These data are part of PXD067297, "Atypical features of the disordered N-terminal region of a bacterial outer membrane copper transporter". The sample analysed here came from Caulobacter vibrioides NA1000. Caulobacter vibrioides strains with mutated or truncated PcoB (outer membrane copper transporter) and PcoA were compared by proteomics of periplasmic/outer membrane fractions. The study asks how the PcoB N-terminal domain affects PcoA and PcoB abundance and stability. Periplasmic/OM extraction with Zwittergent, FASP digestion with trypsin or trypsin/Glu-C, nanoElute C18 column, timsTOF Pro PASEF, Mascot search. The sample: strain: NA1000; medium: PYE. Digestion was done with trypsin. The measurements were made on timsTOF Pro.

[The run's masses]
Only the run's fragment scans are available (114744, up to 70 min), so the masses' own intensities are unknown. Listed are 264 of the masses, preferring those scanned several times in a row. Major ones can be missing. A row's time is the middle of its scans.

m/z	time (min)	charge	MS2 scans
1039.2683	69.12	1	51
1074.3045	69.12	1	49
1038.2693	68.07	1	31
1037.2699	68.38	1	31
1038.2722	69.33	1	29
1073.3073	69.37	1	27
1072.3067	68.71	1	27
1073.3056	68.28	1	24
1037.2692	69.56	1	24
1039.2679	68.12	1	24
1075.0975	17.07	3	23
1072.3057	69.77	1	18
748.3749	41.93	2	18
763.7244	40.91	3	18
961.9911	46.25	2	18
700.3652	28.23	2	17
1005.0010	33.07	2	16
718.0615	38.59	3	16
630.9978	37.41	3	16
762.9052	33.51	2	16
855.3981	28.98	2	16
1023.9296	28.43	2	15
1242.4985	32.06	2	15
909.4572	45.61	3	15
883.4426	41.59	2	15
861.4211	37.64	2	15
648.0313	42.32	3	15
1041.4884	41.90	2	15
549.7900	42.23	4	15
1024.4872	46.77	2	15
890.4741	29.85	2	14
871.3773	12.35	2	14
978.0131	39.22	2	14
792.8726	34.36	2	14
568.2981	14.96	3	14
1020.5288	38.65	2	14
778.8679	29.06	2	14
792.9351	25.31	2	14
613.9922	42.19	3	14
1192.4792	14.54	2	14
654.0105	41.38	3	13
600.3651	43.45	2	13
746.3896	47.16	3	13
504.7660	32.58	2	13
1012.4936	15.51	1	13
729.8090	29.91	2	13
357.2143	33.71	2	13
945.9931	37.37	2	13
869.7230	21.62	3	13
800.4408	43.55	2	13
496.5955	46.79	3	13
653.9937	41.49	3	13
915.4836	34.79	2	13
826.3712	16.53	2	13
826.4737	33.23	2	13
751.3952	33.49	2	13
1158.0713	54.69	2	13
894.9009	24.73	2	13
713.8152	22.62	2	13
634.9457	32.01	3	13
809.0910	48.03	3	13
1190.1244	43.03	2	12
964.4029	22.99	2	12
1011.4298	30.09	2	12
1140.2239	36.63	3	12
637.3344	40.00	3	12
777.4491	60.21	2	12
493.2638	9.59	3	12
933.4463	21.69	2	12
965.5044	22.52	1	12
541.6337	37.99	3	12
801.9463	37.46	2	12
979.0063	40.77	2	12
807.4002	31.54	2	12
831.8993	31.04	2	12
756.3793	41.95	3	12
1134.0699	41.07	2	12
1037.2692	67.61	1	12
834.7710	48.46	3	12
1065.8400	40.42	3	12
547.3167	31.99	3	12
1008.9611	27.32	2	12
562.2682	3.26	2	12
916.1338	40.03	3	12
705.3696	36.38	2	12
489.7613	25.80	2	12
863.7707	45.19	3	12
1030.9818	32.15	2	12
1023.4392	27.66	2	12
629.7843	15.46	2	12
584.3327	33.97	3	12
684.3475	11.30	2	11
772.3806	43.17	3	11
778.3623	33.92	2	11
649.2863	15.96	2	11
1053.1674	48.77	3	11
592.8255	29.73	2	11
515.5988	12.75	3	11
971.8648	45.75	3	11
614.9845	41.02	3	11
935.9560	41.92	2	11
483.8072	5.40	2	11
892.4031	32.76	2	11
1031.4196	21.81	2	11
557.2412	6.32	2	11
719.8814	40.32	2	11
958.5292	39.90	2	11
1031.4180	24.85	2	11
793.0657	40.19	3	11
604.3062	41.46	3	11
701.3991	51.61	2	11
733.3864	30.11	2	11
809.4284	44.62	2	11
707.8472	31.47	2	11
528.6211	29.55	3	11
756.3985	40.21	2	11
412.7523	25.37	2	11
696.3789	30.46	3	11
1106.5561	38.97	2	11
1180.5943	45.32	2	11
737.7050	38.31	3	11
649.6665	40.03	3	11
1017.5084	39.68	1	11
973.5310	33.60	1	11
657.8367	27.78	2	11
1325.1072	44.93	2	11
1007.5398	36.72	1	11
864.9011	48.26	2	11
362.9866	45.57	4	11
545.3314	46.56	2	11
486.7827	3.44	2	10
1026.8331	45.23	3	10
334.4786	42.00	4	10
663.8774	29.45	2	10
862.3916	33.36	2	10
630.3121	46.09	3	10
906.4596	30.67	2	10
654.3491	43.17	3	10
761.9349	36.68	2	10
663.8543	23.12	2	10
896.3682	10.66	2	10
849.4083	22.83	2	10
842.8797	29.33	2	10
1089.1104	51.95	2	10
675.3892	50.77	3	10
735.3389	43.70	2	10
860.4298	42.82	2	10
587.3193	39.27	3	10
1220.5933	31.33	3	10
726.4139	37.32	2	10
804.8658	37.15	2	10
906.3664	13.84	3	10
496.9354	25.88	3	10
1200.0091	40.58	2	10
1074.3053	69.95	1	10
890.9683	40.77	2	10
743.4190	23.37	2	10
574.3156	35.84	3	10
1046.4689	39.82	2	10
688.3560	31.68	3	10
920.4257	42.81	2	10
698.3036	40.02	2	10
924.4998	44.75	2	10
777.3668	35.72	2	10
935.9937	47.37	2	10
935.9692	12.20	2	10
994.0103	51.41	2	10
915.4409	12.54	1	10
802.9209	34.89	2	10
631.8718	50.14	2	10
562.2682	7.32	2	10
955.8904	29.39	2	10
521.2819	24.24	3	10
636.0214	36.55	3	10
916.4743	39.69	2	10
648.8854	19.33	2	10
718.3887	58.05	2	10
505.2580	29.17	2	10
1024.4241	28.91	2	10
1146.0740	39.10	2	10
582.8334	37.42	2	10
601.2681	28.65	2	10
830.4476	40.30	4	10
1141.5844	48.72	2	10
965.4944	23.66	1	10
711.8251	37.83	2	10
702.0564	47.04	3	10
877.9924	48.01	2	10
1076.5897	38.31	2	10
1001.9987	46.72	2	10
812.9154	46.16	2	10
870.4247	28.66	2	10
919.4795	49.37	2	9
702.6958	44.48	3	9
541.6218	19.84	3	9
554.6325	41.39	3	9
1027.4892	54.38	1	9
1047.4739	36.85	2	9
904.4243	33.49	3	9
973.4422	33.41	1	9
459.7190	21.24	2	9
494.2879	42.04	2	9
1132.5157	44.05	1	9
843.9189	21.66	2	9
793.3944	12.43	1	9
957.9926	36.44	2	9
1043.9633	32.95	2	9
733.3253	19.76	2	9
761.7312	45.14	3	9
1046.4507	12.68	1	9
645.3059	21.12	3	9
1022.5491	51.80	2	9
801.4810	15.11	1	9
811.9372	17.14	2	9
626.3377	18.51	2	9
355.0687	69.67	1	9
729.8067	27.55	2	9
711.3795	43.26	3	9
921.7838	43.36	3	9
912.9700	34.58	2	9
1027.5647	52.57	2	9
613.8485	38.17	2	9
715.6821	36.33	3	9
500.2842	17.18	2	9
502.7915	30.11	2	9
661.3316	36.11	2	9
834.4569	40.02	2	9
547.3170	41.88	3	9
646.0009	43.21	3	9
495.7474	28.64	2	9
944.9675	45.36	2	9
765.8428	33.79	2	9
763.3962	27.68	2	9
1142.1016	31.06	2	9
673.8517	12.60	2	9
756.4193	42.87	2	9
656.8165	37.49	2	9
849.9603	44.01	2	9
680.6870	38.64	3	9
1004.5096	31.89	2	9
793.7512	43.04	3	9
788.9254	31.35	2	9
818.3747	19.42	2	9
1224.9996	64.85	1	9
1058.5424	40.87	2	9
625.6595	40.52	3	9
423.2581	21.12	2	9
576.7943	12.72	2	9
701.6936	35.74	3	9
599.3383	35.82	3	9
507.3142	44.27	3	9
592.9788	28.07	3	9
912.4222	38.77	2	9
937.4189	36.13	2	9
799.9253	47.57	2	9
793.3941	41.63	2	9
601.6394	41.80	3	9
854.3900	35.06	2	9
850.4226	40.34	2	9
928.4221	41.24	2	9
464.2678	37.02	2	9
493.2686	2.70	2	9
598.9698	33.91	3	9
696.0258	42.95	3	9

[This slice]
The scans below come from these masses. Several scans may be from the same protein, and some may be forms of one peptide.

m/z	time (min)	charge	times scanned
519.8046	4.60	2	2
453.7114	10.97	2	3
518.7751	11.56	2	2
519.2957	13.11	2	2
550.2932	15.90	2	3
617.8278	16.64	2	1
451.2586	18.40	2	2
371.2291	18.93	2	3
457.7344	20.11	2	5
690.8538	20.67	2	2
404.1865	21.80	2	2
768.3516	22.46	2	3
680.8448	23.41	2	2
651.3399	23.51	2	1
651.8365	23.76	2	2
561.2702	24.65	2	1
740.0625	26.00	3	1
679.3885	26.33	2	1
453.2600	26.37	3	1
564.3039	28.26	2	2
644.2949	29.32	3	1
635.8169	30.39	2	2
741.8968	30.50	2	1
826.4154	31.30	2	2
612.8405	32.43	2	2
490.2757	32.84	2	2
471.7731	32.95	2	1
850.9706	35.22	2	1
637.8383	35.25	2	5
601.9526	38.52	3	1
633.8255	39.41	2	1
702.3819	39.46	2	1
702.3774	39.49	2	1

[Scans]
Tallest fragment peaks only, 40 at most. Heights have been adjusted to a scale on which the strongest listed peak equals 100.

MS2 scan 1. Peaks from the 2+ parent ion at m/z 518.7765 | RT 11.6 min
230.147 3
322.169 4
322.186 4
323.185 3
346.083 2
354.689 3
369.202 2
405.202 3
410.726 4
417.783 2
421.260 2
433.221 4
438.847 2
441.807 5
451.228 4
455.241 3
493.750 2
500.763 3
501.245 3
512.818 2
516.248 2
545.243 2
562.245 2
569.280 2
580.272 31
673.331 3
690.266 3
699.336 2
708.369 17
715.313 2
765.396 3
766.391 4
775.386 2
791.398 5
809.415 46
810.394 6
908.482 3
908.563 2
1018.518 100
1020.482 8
Candidate: QVTKEEFR (0.99)
Protein: TolB protein (CCNA_00115, A0A0H3C2S9)
Annotation:
- y2, 322.186
- y3, 451.228
- y4, 580.272
- y5, 708.369
- y5²⁺, 354.689
- y6, 809.415
- y7, 908.482
- y3-H2O, 433.221
- y6-H2O, 791.398

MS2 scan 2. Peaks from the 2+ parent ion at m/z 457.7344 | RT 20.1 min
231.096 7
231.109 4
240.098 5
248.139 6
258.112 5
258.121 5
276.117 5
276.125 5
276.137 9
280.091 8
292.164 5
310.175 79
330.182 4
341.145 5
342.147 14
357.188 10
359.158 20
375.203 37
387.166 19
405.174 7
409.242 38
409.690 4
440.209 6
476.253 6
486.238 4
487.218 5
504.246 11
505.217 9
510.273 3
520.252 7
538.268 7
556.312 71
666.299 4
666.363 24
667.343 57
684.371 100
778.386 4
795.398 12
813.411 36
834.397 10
Candidate: TEQFVYK (0.99)
Protein: Methyltransferase (CCNA_01415, A0A0H3C813)
Annotation:
- y2, 310.175
- y3, 409.242
- y4, 556.312
- y5, 684.371
- y6, 813.411
- b2, 231.096
- b3, 359.158
- y2-H2O, 292.164
- y5-NH3, 667.343
- y6-H2O, 795.398
- b3-H2O, 341.145
- internal QFV, 375.203
- internal EQF-H2O, 387.166
- internal EQF, 405.174
- internal EQFV, 504.246
- internal QFVY, 538.268

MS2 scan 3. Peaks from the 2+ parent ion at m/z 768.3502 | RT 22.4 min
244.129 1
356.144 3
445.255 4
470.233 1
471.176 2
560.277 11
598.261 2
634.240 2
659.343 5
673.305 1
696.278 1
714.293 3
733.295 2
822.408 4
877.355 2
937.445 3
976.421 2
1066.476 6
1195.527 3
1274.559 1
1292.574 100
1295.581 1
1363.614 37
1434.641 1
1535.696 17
Candidate: TAAPEEDYVDGAAAR (0.99)
Protein: TolB protein (CCNA_00115, A0A0H3C2S9)
Annotation:
- y5, 445.255
- y6, 560.277
- y7, 659.343
- y8, 822.408
- y9, 937.445
- y10, 1066.476
- y11, 1195.527
- y11²⁺, 598.261
- y12, 1292.574
- y13, 1363.614
- y14, 1434.641
- b3, 244.129
- b5, 470.233
- b7, 714.293
- b8, 877.355
- b9, 976.421
- y12-H2O, 1274.559
- y13-H2O²⁺, 673.305
- b7-H2O, 696.278
- p, 1535.696
- internal PEE, 356.144

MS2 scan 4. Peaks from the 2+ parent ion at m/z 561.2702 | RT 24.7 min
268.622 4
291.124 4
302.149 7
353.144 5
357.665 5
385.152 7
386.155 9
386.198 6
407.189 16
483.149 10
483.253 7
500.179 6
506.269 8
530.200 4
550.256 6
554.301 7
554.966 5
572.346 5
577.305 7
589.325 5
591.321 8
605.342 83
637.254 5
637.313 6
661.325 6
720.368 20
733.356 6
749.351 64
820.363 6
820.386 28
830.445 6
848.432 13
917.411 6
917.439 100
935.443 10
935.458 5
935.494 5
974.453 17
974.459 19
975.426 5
Candidate: WSQDPGIYR (0.99)
Protein: TolB protein (CCNA_00115, A0A0H3C2S9)
Annotation:
- y5, 605.342
- y6, 720.368
- y7, 848.432
- y8, 935.458
- y8-H2O, 917.439
- b3-NH3, 385.152
- b4-NH3, 500.179

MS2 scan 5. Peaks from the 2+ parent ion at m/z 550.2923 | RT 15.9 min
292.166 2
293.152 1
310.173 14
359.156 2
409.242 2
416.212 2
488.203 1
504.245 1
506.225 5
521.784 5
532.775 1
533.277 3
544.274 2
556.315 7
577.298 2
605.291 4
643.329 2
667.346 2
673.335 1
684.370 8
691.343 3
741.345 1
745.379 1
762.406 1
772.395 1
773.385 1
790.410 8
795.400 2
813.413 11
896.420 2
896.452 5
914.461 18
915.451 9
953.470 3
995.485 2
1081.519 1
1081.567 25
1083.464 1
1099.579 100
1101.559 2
Relative to scan 2, the neutral mass is about 185.12 Da heavier. Shared peaks include scan 2's y2, y3, y4, y5 and y6. Shifted by that mass: that scan's b2 to 416.212 (b4 here), b3 to 544.274 (b5 here).
Candidate: GKTEQFVYK (0.99)
Protein: Methyltransferase (CCNA_01415, A0A0H3C813)
Annotation:
- y2, 310.173
- y3, 409.242
- y4, 556.315
- y5, 684.370
- y6, 813.413
- y7, 914.461
- y8²⁺, 521.784
- b4, 416.212
- b5, 544.274
- b6, 691.343
- b7, 790.410
- b8, 953.470
- y2-H2O, 292.166
- y2-NH3, 293.152
- y5-NH3, 667.346
- y6-H2O, 795.400
- y7-H2O, 896.452
- b6-H2O, 673.335
- b7-H2O, 772.395
- b7-NH3, 773.385
- p, 1099.579
- internal TEQ, 359.156
- internal EQFV, 504.245
- internal TEQF, 506.225

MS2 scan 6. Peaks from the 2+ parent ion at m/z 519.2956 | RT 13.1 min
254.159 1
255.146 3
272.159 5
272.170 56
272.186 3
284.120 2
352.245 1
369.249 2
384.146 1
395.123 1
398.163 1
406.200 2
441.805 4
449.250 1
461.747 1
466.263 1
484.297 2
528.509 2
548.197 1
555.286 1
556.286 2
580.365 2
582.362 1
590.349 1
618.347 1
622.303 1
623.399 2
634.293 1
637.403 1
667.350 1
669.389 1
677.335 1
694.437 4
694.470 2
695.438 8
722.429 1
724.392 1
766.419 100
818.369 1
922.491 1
Candidate: VLRNPADPR (0.80)
Protein: Methyltransferase (CCNA_01415, A0A0H3C813), if the peptide is right
Annotation:
- y2, 272.170
- y5, 555.286
- b5, 580.365
- b7, 766.419
- y2-H2O, 254.159
- y2-NH3, 255.146

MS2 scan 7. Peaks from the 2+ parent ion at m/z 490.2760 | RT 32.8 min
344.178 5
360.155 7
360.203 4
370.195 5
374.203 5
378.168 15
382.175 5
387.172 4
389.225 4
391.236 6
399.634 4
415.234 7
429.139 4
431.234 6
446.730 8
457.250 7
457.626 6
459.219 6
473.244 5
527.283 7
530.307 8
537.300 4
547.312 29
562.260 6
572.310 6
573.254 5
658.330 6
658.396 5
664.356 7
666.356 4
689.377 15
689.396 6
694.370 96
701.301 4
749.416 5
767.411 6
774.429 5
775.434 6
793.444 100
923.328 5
Candidate: SVVFETLGK (0.90)
Protein: TolB protein (CCNA_00115, A0A0H3C2S9)
Annotation:
- y5, 547.312
- y6, 694.370
- y7, 793.444
- y7-H2O, 775.434
- b4-H2O, 415.234
- internal FET-H2O, 360.155
- internal FET, 378.168

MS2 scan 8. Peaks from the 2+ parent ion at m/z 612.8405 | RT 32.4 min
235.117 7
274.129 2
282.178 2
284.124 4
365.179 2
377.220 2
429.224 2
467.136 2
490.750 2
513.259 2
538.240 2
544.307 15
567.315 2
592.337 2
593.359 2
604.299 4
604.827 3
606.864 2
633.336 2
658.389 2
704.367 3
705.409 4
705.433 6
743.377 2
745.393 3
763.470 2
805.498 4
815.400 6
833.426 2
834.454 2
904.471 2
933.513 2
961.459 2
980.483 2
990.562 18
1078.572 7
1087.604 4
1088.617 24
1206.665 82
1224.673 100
Candidate: HPGEVLAFAGVK (0.99)
Protein: Methyltransferase (CCNA_01415, A0A0H3C813)
Annotation:
- y6, 592.337
- y7, 705.433
- y10, 990.562
- y11, 1087.604
- y11²⁺, 544.307
- b2, 235.117
- b6, 633.336
- b7, 704.367
- b11, 1078.572
- b3-H2O, 274.129
- b8-H2O, 833.426
- b9-H2O, 904.471
- p, 1224.673
- internal PGE, 284.124

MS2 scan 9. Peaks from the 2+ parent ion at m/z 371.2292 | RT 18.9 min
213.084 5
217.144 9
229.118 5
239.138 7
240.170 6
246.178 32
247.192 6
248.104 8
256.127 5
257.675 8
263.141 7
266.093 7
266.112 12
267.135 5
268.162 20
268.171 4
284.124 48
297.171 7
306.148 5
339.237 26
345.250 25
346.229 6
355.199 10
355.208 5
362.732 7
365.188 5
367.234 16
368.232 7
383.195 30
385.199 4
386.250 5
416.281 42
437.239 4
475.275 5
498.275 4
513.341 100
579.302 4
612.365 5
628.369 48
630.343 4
Candidate: IDPAVVK (0.99)
Protein: Methyltransferase (CCNA_01415, A0A0H3C813)
Annotation:
- y2, 246.178
- y3, 345.250
- y4, 416.281
- y5, 513.341
- y6, 628.369
- b2, 229.118
- internal DPA, 284.124
- internal PAVV, 367.234
- internal DPAV, 383.195

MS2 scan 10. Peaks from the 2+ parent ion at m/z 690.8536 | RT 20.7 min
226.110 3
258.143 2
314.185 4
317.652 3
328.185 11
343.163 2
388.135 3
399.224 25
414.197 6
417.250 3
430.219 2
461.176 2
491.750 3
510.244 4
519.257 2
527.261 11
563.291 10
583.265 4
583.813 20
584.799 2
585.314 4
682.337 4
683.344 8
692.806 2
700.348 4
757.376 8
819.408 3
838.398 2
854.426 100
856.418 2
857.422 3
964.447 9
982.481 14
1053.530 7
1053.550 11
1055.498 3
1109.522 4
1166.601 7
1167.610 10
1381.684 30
Candidate: DVIAQPGHYGAPR (0.99)
Protein: TolB protein (CCNA_00115, A0A0H3C2S9)
Annotation:
- y5, 563.291
- y6, 700.348
- y7, 757.376
- y8, 854.426
- y9, 982.481
- y9²⁺, 491.750
- y10, 1053.530
- y10²⁺, 527.261
- y11, 1166.601
- y11²⁺, 583.813
- b3, 328.185
- b4, 399.224
- b11, 1109.522
- b9-NH3, 964.447
- p-NH3²⁺, 682.337

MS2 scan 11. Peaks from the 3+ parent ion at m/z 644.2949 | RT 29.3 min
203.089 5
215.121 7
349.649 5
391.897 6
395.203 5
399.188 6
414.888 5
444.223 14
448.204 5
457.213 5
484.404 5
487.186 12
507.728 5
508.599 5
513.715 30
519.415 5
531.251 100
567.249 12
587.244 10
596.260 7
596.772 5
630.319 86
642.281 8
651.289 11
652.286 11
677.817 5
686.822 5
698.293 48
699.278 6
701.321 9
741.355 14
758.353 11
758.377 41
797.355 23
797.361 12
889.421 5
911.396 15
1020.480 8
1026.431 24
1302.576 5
Candidate: VHASGDMVNDFQVSPDGR (0.99)
Protein: TolB protein (CCNA_00115, A0A0H3C2S9)
Annotation:
- y4, 444.223
- y5, 531.251
- y6, 630.319
- y7, 758.377
- y9, 1020.480
- b4, 395.203
- b6, 567.249
- b7, 698.293
- b7²⁺, 349.649
- b8, 797.361
- b8²⁺, 399.188
- b9, 911.396
- b10, 1026.431
- b10²⁺, 513.715
- b11²⁺, 587.244
- b12²⁺, 651.289
- y7-NH3, 741.355
- b12-H2O²⁺, 642.281

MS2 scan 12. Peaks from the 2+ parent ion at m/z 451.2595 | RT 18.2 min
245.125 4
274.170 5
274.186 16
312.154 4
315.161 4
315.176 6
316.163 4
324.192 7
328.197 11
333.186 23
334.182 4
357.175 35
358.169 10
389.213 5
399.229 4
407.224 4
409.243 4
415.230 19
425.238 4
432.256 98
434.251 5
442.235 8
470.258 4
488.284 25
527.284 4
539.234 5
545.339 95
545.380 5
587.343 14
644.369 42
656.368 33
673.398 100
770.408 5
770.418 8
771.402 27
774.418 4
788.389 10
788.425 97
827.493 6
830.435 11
Candidate: IDQIVASR (0.99)
Protein: Membrane permease (CCNA_02971, A0A0H3CB40)
Annotation:
- y3, 333.186
- y4, 432.256
- y5, 545.339
- y6, 673.398
- y7, 788.425
- b3, 357.175
- b4, 470.258
- y2-NH3, 245.125
- y3-H2O, 315.176
- y3-NH3, 316.163
- y4-NH3, 415.230
- y6-NH3, 656.368
- y6-H2O²⁺, 328.197
- y7-H2O, 770.418
- y7-NH3, 771.402

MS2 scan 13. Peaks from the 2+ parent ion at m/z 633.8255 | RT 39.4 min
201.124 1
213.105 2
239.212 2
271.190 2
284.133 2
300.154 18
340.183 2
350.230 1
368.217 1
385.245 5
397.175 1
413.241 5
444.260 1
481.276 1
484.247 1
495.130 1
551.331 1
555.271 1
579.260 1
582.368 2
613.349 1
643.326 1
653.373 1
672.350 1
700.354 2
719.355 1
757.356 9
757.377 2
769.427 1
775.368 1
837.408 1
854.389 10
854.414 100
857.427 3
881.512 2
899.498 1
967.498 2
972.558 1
Candidate: ADLIPGGGYFTR (0.90)
Protein: Methyltransferase (CCNA_01415, A0A0H3C813)
Annotation:
- y5, 643.326
- y6, 700.354
- y7, 757.356
- y8, 854.414
- y9, 967.498
- y9²⁺, 484.247
- b3, 300.154
- b4, 413.241
- a4, 385.245
- internal PGGGYF, 579.260

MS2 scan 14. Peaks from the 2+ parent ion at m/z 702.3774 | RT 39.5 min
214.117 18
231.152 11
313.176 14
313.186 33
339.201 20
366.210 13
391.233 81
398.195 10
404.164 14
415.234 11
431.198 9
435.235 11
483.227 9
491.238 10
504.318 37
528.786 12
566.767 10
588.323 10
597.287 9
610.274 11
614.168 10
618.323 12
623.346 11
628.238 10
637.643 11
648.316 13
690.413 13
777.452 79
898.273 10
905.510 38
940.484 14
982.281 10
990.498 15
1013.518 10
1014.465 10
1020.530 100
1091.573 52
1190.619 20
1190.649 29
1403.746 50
Candidate: VNVADGASSVIPFK (0.99)
Protein: TolB protein (CCNA_00115, A0A0H3C2S9)
Annotation:
- y3, 391.233
- y4, 504.318
- y6, 690.413
- y7, 777.452
- y9, 905.510
- y10, 1020.530
- y11, 1091.573
- y12, 1190.649
- b2, 214.117
- b3, 313.186
- b11, 1013.518
- b4-H2O, 366.210
- b7-NH3, 610.274
- p, 1403.746

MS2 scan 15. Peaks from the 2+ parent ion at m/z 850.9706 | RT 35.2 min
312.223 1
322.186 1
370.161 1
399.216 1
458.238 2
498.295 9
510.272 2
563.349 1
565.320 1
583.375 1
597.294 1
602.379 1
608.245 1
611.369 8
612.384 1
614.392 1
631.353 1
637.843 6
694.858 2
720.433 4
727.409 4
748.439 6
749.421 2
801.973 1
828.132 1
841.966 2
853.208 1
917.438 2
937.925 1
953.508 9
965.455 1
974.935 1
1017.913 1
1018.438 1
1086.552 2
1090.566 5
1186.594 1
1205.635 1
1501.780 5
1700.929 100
Candidate: VVIDAIHPEVAVAPDR (0.90)
Protein: TolB protein (CCNA_00115, A0A0H3C2S9)
Annotation:
- y4, 458.238
- y7, 727.409
- y9, 953.508
- y10, 1090.566
- y12²⁺, 637.843
- b3, 312.223
- b5, 498.295
- b6, 611.369
- b7, 748.439
- p-H2O²⁺, 841.966
- p, 1700.929
- internal AIH, 322.186

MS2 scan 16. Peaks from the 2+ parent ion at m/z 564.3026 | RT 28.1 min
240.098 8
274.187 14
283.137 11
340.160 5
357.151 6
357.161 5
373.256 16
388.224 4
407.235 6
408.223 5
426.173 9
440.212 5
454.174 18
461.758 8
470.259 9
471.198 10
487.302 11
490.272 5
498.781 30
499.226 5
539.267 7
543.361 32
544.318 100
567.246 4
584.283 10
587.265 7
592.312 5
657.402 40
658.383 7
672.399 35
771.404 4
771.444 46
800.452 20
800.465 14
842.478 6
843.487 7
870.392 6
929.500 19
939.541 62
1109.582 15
Candidate: MGPANLGVVNR (0.99)
Protein: Methyltransferase (CCNA_01415, A0A0H3C813)
Annotation:
- y3, 388.224
- y4, 487.302
- y5, 544.318
- y6, 657.402
- y7, 771.444
- y8, 842.478
- y9, 939.541
- y10²⁺, 498.781
- b4, 357.161
- b5, 471.198
- b6, 584.283
- y9-NH3²⁺, 461.758
- y10-NH3²⁺, 490.272
- b5-NH3, 454.174
- internal PAN, 283.137
- internal GPAN, 340.160

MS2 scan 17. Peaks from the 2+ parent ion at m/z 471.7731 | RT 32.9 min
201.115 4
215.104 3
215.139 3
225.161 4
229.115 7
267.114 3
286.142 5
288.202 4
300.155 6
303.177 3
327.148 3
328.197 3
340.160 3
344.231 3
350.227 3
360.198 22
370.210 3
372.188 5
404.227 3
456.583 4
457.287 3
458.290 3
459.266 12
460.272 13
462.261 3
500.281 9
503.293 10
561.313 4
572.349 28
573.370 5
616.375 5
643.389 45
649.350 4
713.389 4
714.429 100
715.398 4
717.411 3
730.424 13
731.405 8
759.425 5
Candidate: DIAALVGQR (0.99)
Protein: DeoR-family transcriptional regulator (CCNA_02397, A0A0H3CAJ7)
Annotation:
- y2, 303.177
- y3, 360.198
- y4, 459.266
- y5, 572.349
- y6, 643.389
- y7, 714.429
- b2, 229.115
- b3, 300.155

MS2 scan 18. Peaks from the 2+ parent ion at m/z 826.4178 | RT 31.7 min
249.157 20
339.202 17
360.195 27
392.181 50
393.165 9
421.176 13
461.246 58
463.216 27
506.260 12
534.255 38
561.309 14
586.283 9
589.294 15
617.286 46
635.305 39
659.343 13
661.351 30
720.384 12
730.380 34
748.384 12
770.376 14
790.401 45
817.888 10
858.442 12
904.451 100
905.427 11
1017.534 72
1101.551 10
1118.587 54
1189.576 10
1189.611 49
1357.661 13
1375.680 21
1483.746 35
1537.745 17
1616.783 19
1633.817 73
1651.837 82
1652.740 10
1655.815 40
Candidate: LYDAATLNETVTGQR (0.99)
Protein: TolB protein (CCNA_00115, A0A0H3C2S9)
Annotation:
- y3, 360.195
- y4, 461.246
- y6, 661.351
- y7, 790.401
- y8, 904.451
- y9, 1017.534
- y10, 1118.587
- y11, 1189.611
- y13, 1375.680
- b3, 392.181
- b4, 463.216
- b5, 534.255
- b6, 635.305
- b7, 748.384
- y10-NH3, 1101.551
- y13-H2O, 1357.661
- b6-H2O, 617.286
- b7-H2O, 730.380
- a2, 249.157
- a5, 506.260

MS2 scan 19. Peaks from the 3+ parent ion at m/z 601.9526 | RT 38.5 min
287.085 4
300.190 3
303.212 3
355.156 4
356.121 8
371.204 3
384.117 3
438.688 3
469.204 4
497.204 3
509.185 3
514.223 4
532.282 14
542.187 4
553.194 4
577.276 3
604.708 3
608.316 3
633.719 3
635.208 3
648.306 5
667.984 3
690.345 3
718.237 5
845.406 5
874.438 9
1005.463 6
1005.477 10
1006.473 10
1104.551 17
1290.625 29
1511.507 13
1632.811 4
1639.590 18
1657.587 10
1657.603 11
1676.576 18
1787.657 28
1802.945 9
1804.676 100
Candidate: GGGDNIWVMNLDGGDKR (0.99)
Protein: TolB protein (CCNA_00115, A0A0H3C2S9)
Annotation:
- y2, 303.212
- y5, 532.282
- y8, 874.438
- y9, 1005.477
- y10, 1104.551
- y11, 1290.625
- y14, 1632.811
- y15²⁺, 845.406
- b6, 514.223
- b5-NH3, 384.117
- b6-NH3, 497.204
- y9 iso1, 1006.473

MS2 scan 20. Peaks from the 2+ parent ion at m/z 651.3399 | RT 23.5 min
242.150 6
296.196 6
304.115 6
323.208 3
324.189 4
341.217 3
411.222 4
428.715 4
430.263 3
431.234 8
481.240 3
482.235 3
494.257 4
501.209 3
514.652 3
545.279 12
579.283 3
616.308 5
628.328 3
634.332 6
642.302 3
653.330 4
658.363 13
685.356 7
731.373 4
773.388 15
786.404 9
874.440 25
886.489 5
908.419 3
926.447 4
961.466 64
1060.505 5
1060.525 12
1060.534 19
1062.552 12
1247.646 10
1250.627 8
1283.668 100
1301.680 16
Candidate: QLVSTDLNGQAR (0.99)
Protein: TolB protein (CCNA_00115, A0A0H3C2S9)
Annotation:
- y4, 431.234
- y5, 545.279
- y6, 658.363
- y7, 773.388
- y8, 874.440
- y9, 961.466
- y9²⁺, 481.240
- y10, 1060.534
- b2, 242.150
- b3, 341.217
- y8-H2O²⁺, 428.715
- b3-H2O, 323.208
- b3-NH3, 324.189
- b4-NH3, 411.222
- p, 1301.680
- internal STD, 304.115

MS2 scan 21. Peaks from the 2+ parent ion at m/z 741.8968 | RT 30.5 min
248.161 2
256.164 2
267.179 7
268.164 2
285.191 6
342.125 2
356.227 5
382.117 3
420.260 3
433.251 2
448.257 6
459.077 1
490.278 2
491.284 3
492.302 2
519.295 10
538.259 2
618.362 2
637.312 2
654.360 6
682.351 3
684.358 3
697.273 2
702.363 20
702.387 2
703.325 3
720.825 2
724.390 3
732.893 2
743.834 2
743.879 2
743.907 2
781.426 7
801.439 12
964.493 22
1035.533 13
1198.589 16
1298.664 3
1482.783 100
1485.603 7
Candidate: GKVYAYVPDELTK (0.99)
Protein: Methyltransferase (CCNA_01415, A0A0H3C813)
Annotation:
- y2, 248.161
- y4, 490.278
- y6, 702.363
- y7, 801.439
- y8, 964.493
- y9, 1035.533
- y10, 1198.589
- b3, 285.191
- b4, 448.257
- b5, 519.295
- b6, 682.351
- b7, 781.426
- y6-H2O, 684.358
- b3-H2O, 267.179
- b3-NH3, 268.164
- a4, 420.260
- a6, 654.360
- p-H2O²⁺, 732.893
- p, 1482.783

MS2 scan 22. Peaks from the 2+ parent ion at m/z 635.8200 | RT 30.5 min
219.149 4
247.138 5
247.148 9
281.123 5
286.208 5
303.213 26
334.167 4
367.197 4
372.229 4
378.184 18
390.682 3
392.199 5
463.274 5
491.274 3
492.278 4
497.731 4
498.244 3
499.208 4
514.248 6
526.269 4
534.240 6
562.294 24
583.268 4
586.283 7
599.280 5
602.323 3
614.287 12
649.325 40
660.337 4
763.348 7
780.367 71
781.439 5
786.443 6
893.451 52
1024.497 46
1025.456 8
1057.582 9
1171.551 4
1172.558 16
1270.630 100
Candidate: VFMLMSSGDKR (0.99)
Protein: TolB protein (CCNA_00115, A0A0H3C2S9)
Annotation:
- y2, 303.213
- y5, 562.294
- y6, 649.325
- y7, 780.367
- y7²⁺, 390.682
- y8, 893.451
- y9, 1024.497
- y10, 1171.551
- y10²⁺, 586.283
- b3, 378.184
- b4, 491.274
- a2, 219.149
- a4, 463.274
- p, 1270.630
- internal FML, 392.199

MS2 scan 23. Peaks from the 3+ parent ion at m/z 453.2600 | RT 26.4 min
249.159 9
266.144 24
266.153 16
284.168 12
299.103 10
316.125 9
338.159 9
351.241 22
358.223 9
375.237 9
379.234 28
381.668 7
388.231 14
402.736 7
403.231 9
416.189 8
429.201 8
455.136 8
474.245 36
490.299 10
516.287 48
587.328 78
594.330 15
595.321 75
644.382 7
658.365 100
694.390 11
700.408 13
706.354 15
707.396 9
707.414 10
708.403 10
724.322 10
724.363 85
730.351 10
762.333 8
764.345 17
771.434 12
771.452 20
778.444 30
Candidate: HAPPALLAAQNVR (0.99)
Protein: TolB protein (CCNA_00115, A0A0H3C2S9)
Annotation:
- y3, 388.231
- y4, 516.287
- y6, 658.365
- b5, 474.245
- b6, 587.328
- b7, 700.408
- b8, 771.452
- internal PPAL, 379.234

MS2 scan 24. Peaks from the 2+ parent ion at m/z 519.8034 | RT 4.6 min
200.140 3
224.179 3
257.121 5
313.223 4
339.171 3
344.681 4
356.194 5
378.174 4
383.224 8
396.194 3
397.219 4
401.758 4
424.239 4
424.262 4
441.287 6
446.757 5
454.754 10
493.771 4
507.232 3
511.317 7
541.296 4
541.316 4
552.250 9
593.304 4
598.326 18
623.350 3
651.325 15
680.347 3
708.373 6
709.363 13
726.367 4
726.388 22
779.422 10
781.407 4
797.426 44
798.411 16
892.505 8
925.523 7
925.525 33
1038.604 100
Candidate: LKAQGAHSVK (0.99)
Protein: TolB protein (CCNA_00115, A0A0H3C2S9)
Annotation:
- y5, 541.316
- y6, 598.326
- y7, 726.388
- y8, 797.426
- y9, 925.523
- b3, 313.223
- b4, 441.287
- b8²⁺, 397.219
- b9, 892.505
- b9²⁺, 446.757
- y7-H2O, 708.373
- y7-NH3, 709.363
- y8-H2O, 779.422
- y9-NH3²⁺, 454.754
- b2-H2O, 224.179
- b4-NH3, 424.262
- p, 1038.604

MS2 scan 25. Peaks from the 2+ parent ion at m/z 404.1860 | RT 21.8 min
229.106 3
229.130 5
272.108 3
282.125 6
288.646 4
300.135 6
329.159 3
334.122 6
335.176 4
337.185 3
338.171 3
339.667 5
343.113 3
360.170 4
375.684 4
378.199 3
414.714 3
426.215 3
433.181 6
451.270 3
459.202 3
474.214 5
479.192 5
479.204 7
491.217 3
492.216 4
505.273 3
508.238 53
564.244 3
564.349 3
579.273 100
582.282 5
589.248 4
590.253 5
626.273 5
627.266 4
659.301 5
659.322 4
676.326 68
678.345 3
Candidate: MPAMMAR (0.95)
Protein: Membrane permease (CCNA_02971, A0A0H3CB40)
Annotation:
- y4, 508.238
- y5, 579.273
- y6, 676.326
- b3, 300.135
- y2-NH3, 229.130
- y3-NH3, 360.170
- y4-NH3, 491.217
- y6-NH3, 659.301
- b3-H2O, 282.125
- internal AMM, 334.122

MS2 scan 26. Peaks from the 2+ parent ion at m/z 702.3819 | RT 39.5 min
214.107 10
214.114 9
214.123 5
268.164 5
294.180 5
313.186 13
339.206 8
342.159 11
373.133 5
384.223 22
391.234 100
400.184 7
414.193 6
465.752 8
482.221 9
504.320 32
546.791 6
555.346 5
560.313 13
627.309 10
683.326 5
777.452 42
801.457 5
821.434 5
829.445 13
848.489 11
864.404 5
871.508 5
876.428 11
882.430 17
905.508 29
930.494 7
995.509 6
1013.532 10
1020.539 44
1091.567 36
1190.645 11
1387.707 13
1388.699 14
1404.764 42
Same precursor as scan 14 and at about the same time. Shared peaks include that scan's b11, y3, y4, y7, y9, y10, y11 and y12.
Candidate: VNVADGASSVIPFK (0.99)
Protein: TolB protein (CCNA_00115, A0A0H3C2S9)
Annotation:
- y2, 294.180
- y3, 391.234
- y4, 504.320
- y7, 777.452
- y8, 848.489
- y9, 905.508
- y10, 1020.539
- y11, 1091.567
- y12, 1190.645
- b2, 214.114
- b3, 313.186
- b4, 384.223
- b7, 627.309
- b11, 1013.532
- b5-NH3, 482.221
- b10-H2O, 882.430
- b11-H2O, 995.509
- internal NVAD, 400.184

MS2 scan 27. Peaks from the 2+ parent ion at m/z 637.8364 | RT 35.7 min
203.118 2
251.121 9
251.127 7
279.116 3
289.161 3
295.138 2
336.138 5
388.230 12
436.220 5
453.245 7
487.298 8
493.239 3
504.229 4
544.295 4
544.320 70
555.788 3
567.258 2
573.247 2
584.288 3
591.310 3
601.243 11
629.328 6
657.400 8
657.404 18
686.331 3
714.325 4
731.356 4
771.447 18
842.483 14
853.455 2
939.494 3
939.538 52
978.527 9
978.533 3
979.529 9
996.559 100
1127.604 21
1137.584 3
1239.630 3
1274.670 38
Against scan 16, this peptide measures about 147.07 Da heavier. Shared peaks include scan 16's y3, y4, y5, y6, y7, y8 and y9. Moved by the same mass: scan 16's b4 to 504.229 (b5 here), b6 to 731.356 (b7 here).
Candidate: FMGPANLGVVNR (0.99)
Protein: Methyltransferase (CCNA_01415, A0A0H3C813)
Annotation:
- y2, 289.161
- y3, 388.230
- y4, 487.298
- y5, 544.320
- y6, 657.404
- y7, 771.447
- y8, 842.483
- y9, 939.538
- y10, 996.559
- y11, 1127.604
- b2, 279.116
- b3, 336.138
- b5, 504.229
- b7, 731.356
- y10-NH3, 979.529
- y11-NH3²⁺, 555.788
- b6-NH3, 601.243
- b7-NH3, 714.325
- a2, 251.121
- p-NH3²⁺, 629.328
- p, 1274.670
- internal PANLG, 453.245

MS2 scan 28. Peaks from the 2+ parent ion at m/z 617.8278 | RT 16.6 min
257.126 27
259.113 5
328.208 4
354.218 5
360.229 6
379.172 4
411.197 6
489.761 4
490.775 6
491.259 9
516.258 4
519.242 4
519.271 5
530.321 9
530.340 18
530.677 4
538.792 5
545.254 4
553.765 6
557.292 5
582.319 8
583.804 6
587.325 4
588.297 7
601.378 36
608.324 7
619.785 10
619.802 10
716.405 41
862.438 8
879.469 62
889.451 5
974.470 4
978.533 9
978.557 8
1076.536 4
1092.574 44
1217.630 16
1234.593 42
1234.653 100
Candidate: AANVYDAGIRGK (0.99)
Protein: Methyltransferase (CCNA_01415, A0A0H3C813)
Annotation:
- y3, 360.229
- y5, 530.340
- y6, 601.378
- y7, 716.405
- y8, 879.469
- y9, 978.533
- y10, 1092.574
- y11²⁺, 582.319
- b3, 257.126
- b10²⁺, 516.258
- y8-NH3, 862.438
- p, 1234.653

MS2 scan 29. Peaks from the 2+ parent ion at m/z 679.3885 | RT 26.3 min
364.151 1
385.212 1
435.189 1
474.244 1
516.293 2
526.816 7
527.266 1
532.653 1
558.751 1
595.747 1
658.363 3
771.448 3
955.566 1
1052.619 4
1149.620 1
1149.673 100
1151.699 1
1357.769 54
The same neutral mass as scan 23, at another charge and at about the same time. The peaks in common include scan 23's b5, b8, y4 and y6.
Candidate: HAPPALLAAQNVR (0.99)
Protein: TolB protein (CCNA_00115, A0A0H3C2S9)
Annotation:
- y4, 516.293
- y6, 658.363
- y9, 955.566
- y10, 1052.619
- y10²⁺, 526.816
- y11, 1149.673
- b5, 474.244
- b8, 771.448
- p, 1357.769

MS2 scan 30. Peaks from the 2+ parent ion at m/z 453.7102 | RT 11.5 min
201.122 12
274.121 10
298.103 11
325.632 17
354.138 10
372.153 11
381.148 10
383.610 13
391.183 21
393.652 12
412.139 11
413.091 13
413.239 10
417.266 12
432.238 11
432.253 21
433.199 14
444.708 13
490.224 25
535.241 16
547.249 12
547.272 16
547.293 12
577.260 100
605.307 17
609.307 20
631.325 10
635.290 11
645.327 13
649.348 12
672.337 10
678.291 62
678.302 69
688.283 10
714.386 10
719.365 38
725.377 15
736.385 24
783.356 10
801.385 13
Candidate: DLTSGEER (0.98)
Protein: TolB protein (CCNA_00115, A0A0H3C2S9)
Annotation:
- y3, 433.199
- y4, 490.224
- y5, 577.260
- y6, 678.302
- a2, 201.122
- p-H2O²⁺, 444.708

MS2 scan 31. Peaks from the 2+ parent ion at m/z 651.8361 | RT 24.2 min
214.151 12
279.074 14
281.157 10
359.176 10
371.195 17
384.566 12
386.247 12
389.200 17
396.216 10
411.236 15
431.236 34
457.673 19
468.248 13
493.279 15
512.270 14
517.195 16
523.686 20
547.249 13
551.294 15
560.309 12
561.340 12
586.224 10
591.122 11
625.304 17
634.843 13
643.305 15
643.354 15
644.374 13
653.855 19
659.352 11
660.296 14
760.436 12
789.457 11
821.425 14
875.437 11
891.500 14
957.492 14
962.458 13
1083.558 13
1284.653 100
Compared with scan 20, the neutral mass is about 0.99 Da heavier. Shared peaks include that scan's y4. Moved by the same mass: that scan's y6 to 659.352, y8 to 875.437, y9 to 962.458.
Candidate: QLVSTDLN[+0.9840]GQAR (0.80)
Protein: TolB protein (CCNA_00115, A0A0H3C2S9), if the peptide is right
Annotation:
- y4, 431.236
- y6, 659.352
- y8, 875.437
- y9, 962.458
- b5-NH3, 512.270
- a2, 214.151

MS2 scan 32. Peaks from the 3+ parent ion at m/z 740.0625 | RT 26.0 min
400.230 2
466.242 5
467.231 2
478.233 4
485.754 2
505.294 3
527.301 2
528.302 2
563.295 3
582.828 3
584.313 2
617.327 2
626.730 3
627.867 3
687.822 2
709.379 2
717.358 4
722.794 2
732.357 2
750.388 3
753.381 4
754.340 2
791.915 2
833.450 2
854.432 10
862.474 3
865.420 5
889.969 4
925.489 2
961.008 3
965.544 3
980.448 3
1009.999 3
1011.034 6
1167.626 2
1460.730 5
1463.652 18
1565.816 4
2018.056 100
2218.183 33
Candidate: TVPAAGGVGKDVIAQPGHYGAPR (0.90)
Protein: TolB protein (CCNA_00115, A0A0H3C2S9)
Annotation:
- y4, 400.230
- y5, 563.295
- y8, 854.432
- y15, 1565.816
- y18²⁺, 889.969
- y19²⁺, 925.489
- y20²⁺, 961.008
- y21, 2018.056
- p, 2218.183

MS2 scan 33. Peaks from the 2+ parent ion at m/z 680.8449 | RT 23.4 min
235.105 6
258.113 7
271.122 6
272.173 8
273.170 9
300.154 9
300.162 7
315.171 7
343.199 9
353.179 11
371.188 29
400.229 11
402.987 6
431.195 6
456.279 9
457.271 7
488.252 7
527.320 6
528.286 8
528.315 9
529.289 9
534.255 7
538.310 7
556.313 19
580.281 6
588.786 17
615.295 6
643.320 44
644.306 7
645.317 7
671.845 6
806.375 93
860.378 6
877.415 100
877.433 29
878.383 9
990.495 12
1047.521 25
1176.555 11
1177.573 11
Candidate: IAEGLAYDQQPR (0.99)
Protein: TolB protein (CCNA_00115, A0A0H3C2S9)
Annotation:
- y2, 272.173
- y3, 400.229
- y4, 528.286
- y5, 643.320
- y6, 806.375
- y7, 877.415
- y8, 990.495
- y9, 1047.521
- y10, 1176.555
- y10²⁺, 588.786
- b4, 371.188
- y7-NH3, 860.378
- y11-H2O²⁺, 615.295
- b4-H2O, 353.179
- p-H2O²⁺, 671.845
- internal AY, 235.105
- internal EGL, 300.154

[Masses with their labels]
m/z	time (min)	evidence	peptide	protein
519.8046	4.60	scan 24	LKAQGAHSVK	TolB protein (A0A0H3C2S9)
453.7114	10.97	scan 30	DLTSGEER	TolB protein (A0A0H3C2S9)
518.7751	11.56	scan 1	QVTKEEFR	TolB protein (A0A0H3C2S9)
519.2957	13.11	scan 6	VLRNPADPR (uncertain)	Methyltransferase (A0A0H3C813), if the peptide is right
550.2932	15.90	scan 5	GKTEQFVYK	Methyltransferase (A0A0H3C813)
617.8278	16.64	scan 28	AANVYDAGIRGK	Methyltransferase (A0A0H3C813)
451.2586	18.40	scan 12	IDQIVASR	Membrane permease (A0A0H3CB40)
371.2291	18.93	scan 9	IDPAVVK	Methyltransferase (A0A0H3C813)
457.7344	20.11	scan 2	TEQFVYK	Methyltransferase (A0A0H3C813)
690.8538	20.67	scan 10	DVIAQPGHYGAPR	TolB protein (A0A0H3C2S9)
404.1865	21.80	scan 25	MPAMMAR	Membrane permease (A0A0H3CB40)
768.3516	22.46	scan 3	TAAPEEDYVDGAAAR	TolB protein (A0A0H3C2S9)
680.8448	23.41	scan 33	IAEGLAYDQQPR	TolB protein (A0A0H3C2S9)
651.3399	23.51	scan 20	QLVSTDLNGQAR	TolB protein (A0A0H3C2S9)
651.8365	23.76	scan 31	QLVSTDLN[+0.9840]GQAR (uncertain)	TolB protein (A0A0H3C2S9), if the peptide is right
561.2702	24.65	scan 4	WSQDPGIYR	TolB protein (A0A0H3C2S9)
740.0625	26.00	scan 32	TVPAAGGVGKDVIAQPGHYGAPR	TolB protein (A0A0H3C2S9)
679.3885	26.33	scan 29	HAPPALLAAQNVR	TolB protein (A0A0H3C2S9)
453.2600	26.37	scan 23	HAPPALLAAQNVR	TolB protein (A0A0H3C2S9)
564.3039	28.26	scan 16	MGPANLGVVNR	Methyltransferase (A0A0H3C813)
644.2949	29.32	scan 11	VHASGDMVNDFQVSPDGR	TolB protein (A0A0H3C2S9)
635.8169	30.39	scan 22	VFMLMSSGDKR	TolB protein (A0A0H3C2S9)
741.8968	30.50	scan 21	GKVYAYVPDELTK	Methyltransferase (A0A0H3C813)
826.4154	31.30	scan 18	LYDAATLNETVTGQR	TolB protein (A0A0H3C2S9)
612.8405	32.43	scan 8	HPGEVLAFAGVK	Methyltransferase (A0A0H3C813)
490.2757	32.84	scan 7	SVVFETLGK	TolB protein (A0A0H3C2S9)
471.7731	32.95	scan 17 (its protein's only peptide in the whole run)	DIAALVGQR	DeoR-family transcriptional regulator (A0A0H3CAJ7) (rests on one peptide)
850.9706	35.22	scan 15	VVIDAIHPEVAVAPDR	TolB protein (A0A0H3C2S9)
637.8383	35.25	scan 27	FMGPANLGVVNR	Methyltransferase (A0A0H3C813)
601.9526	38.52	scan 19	GGGDNIWVMNLDGGDKR	TolB protein (A0A0H3C2S9)
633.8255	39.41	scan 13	ADLIPGGGYFTR	Methyltransferase (A0A0H3C813)
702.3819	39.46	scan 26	VNVADGASSVIPFK	TolB protein (A0A0H3C2S9)
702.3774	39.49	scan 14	VNVADGASSVIPFK	TolB protein (A0A0H3C2S9)

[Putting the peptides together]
- Scans 1, 3, 4, 7, 10, 11, 14, 15, 18, 19, 20, 22, 23, 24, 26, 29, 30, 32 and 33: 17 peptides of TolB protein (CCNA_00115, A0A0H3C2S9). These scans cover residues 101-112, 127-151, 292-299, 342-355, 361-376, 393-401, 451-473, 496-504, 531-553, 555-572, 831-840, 942-954, 956-970 and 1067-1081 of its 1109 residues. Scan 31 may belong here too.
- Scans 2, 5, 8, 9, 13, 16, 21, 27 and 28: 9 peptides of Methyltransferase (CCNA_01415, A0A0H3C813). These scans cover residues 63-74, 80-91, 101-113, 165-176, 210-216 and 241-259 of its 265 residues. Scan 6 may belong here too.
- Scans 12 and 25: 2 peptides of Membrane permease (CCNA_02971, A0A0H3CB40). These scans cover residues 88-94 and 160-167 of its 342 residues.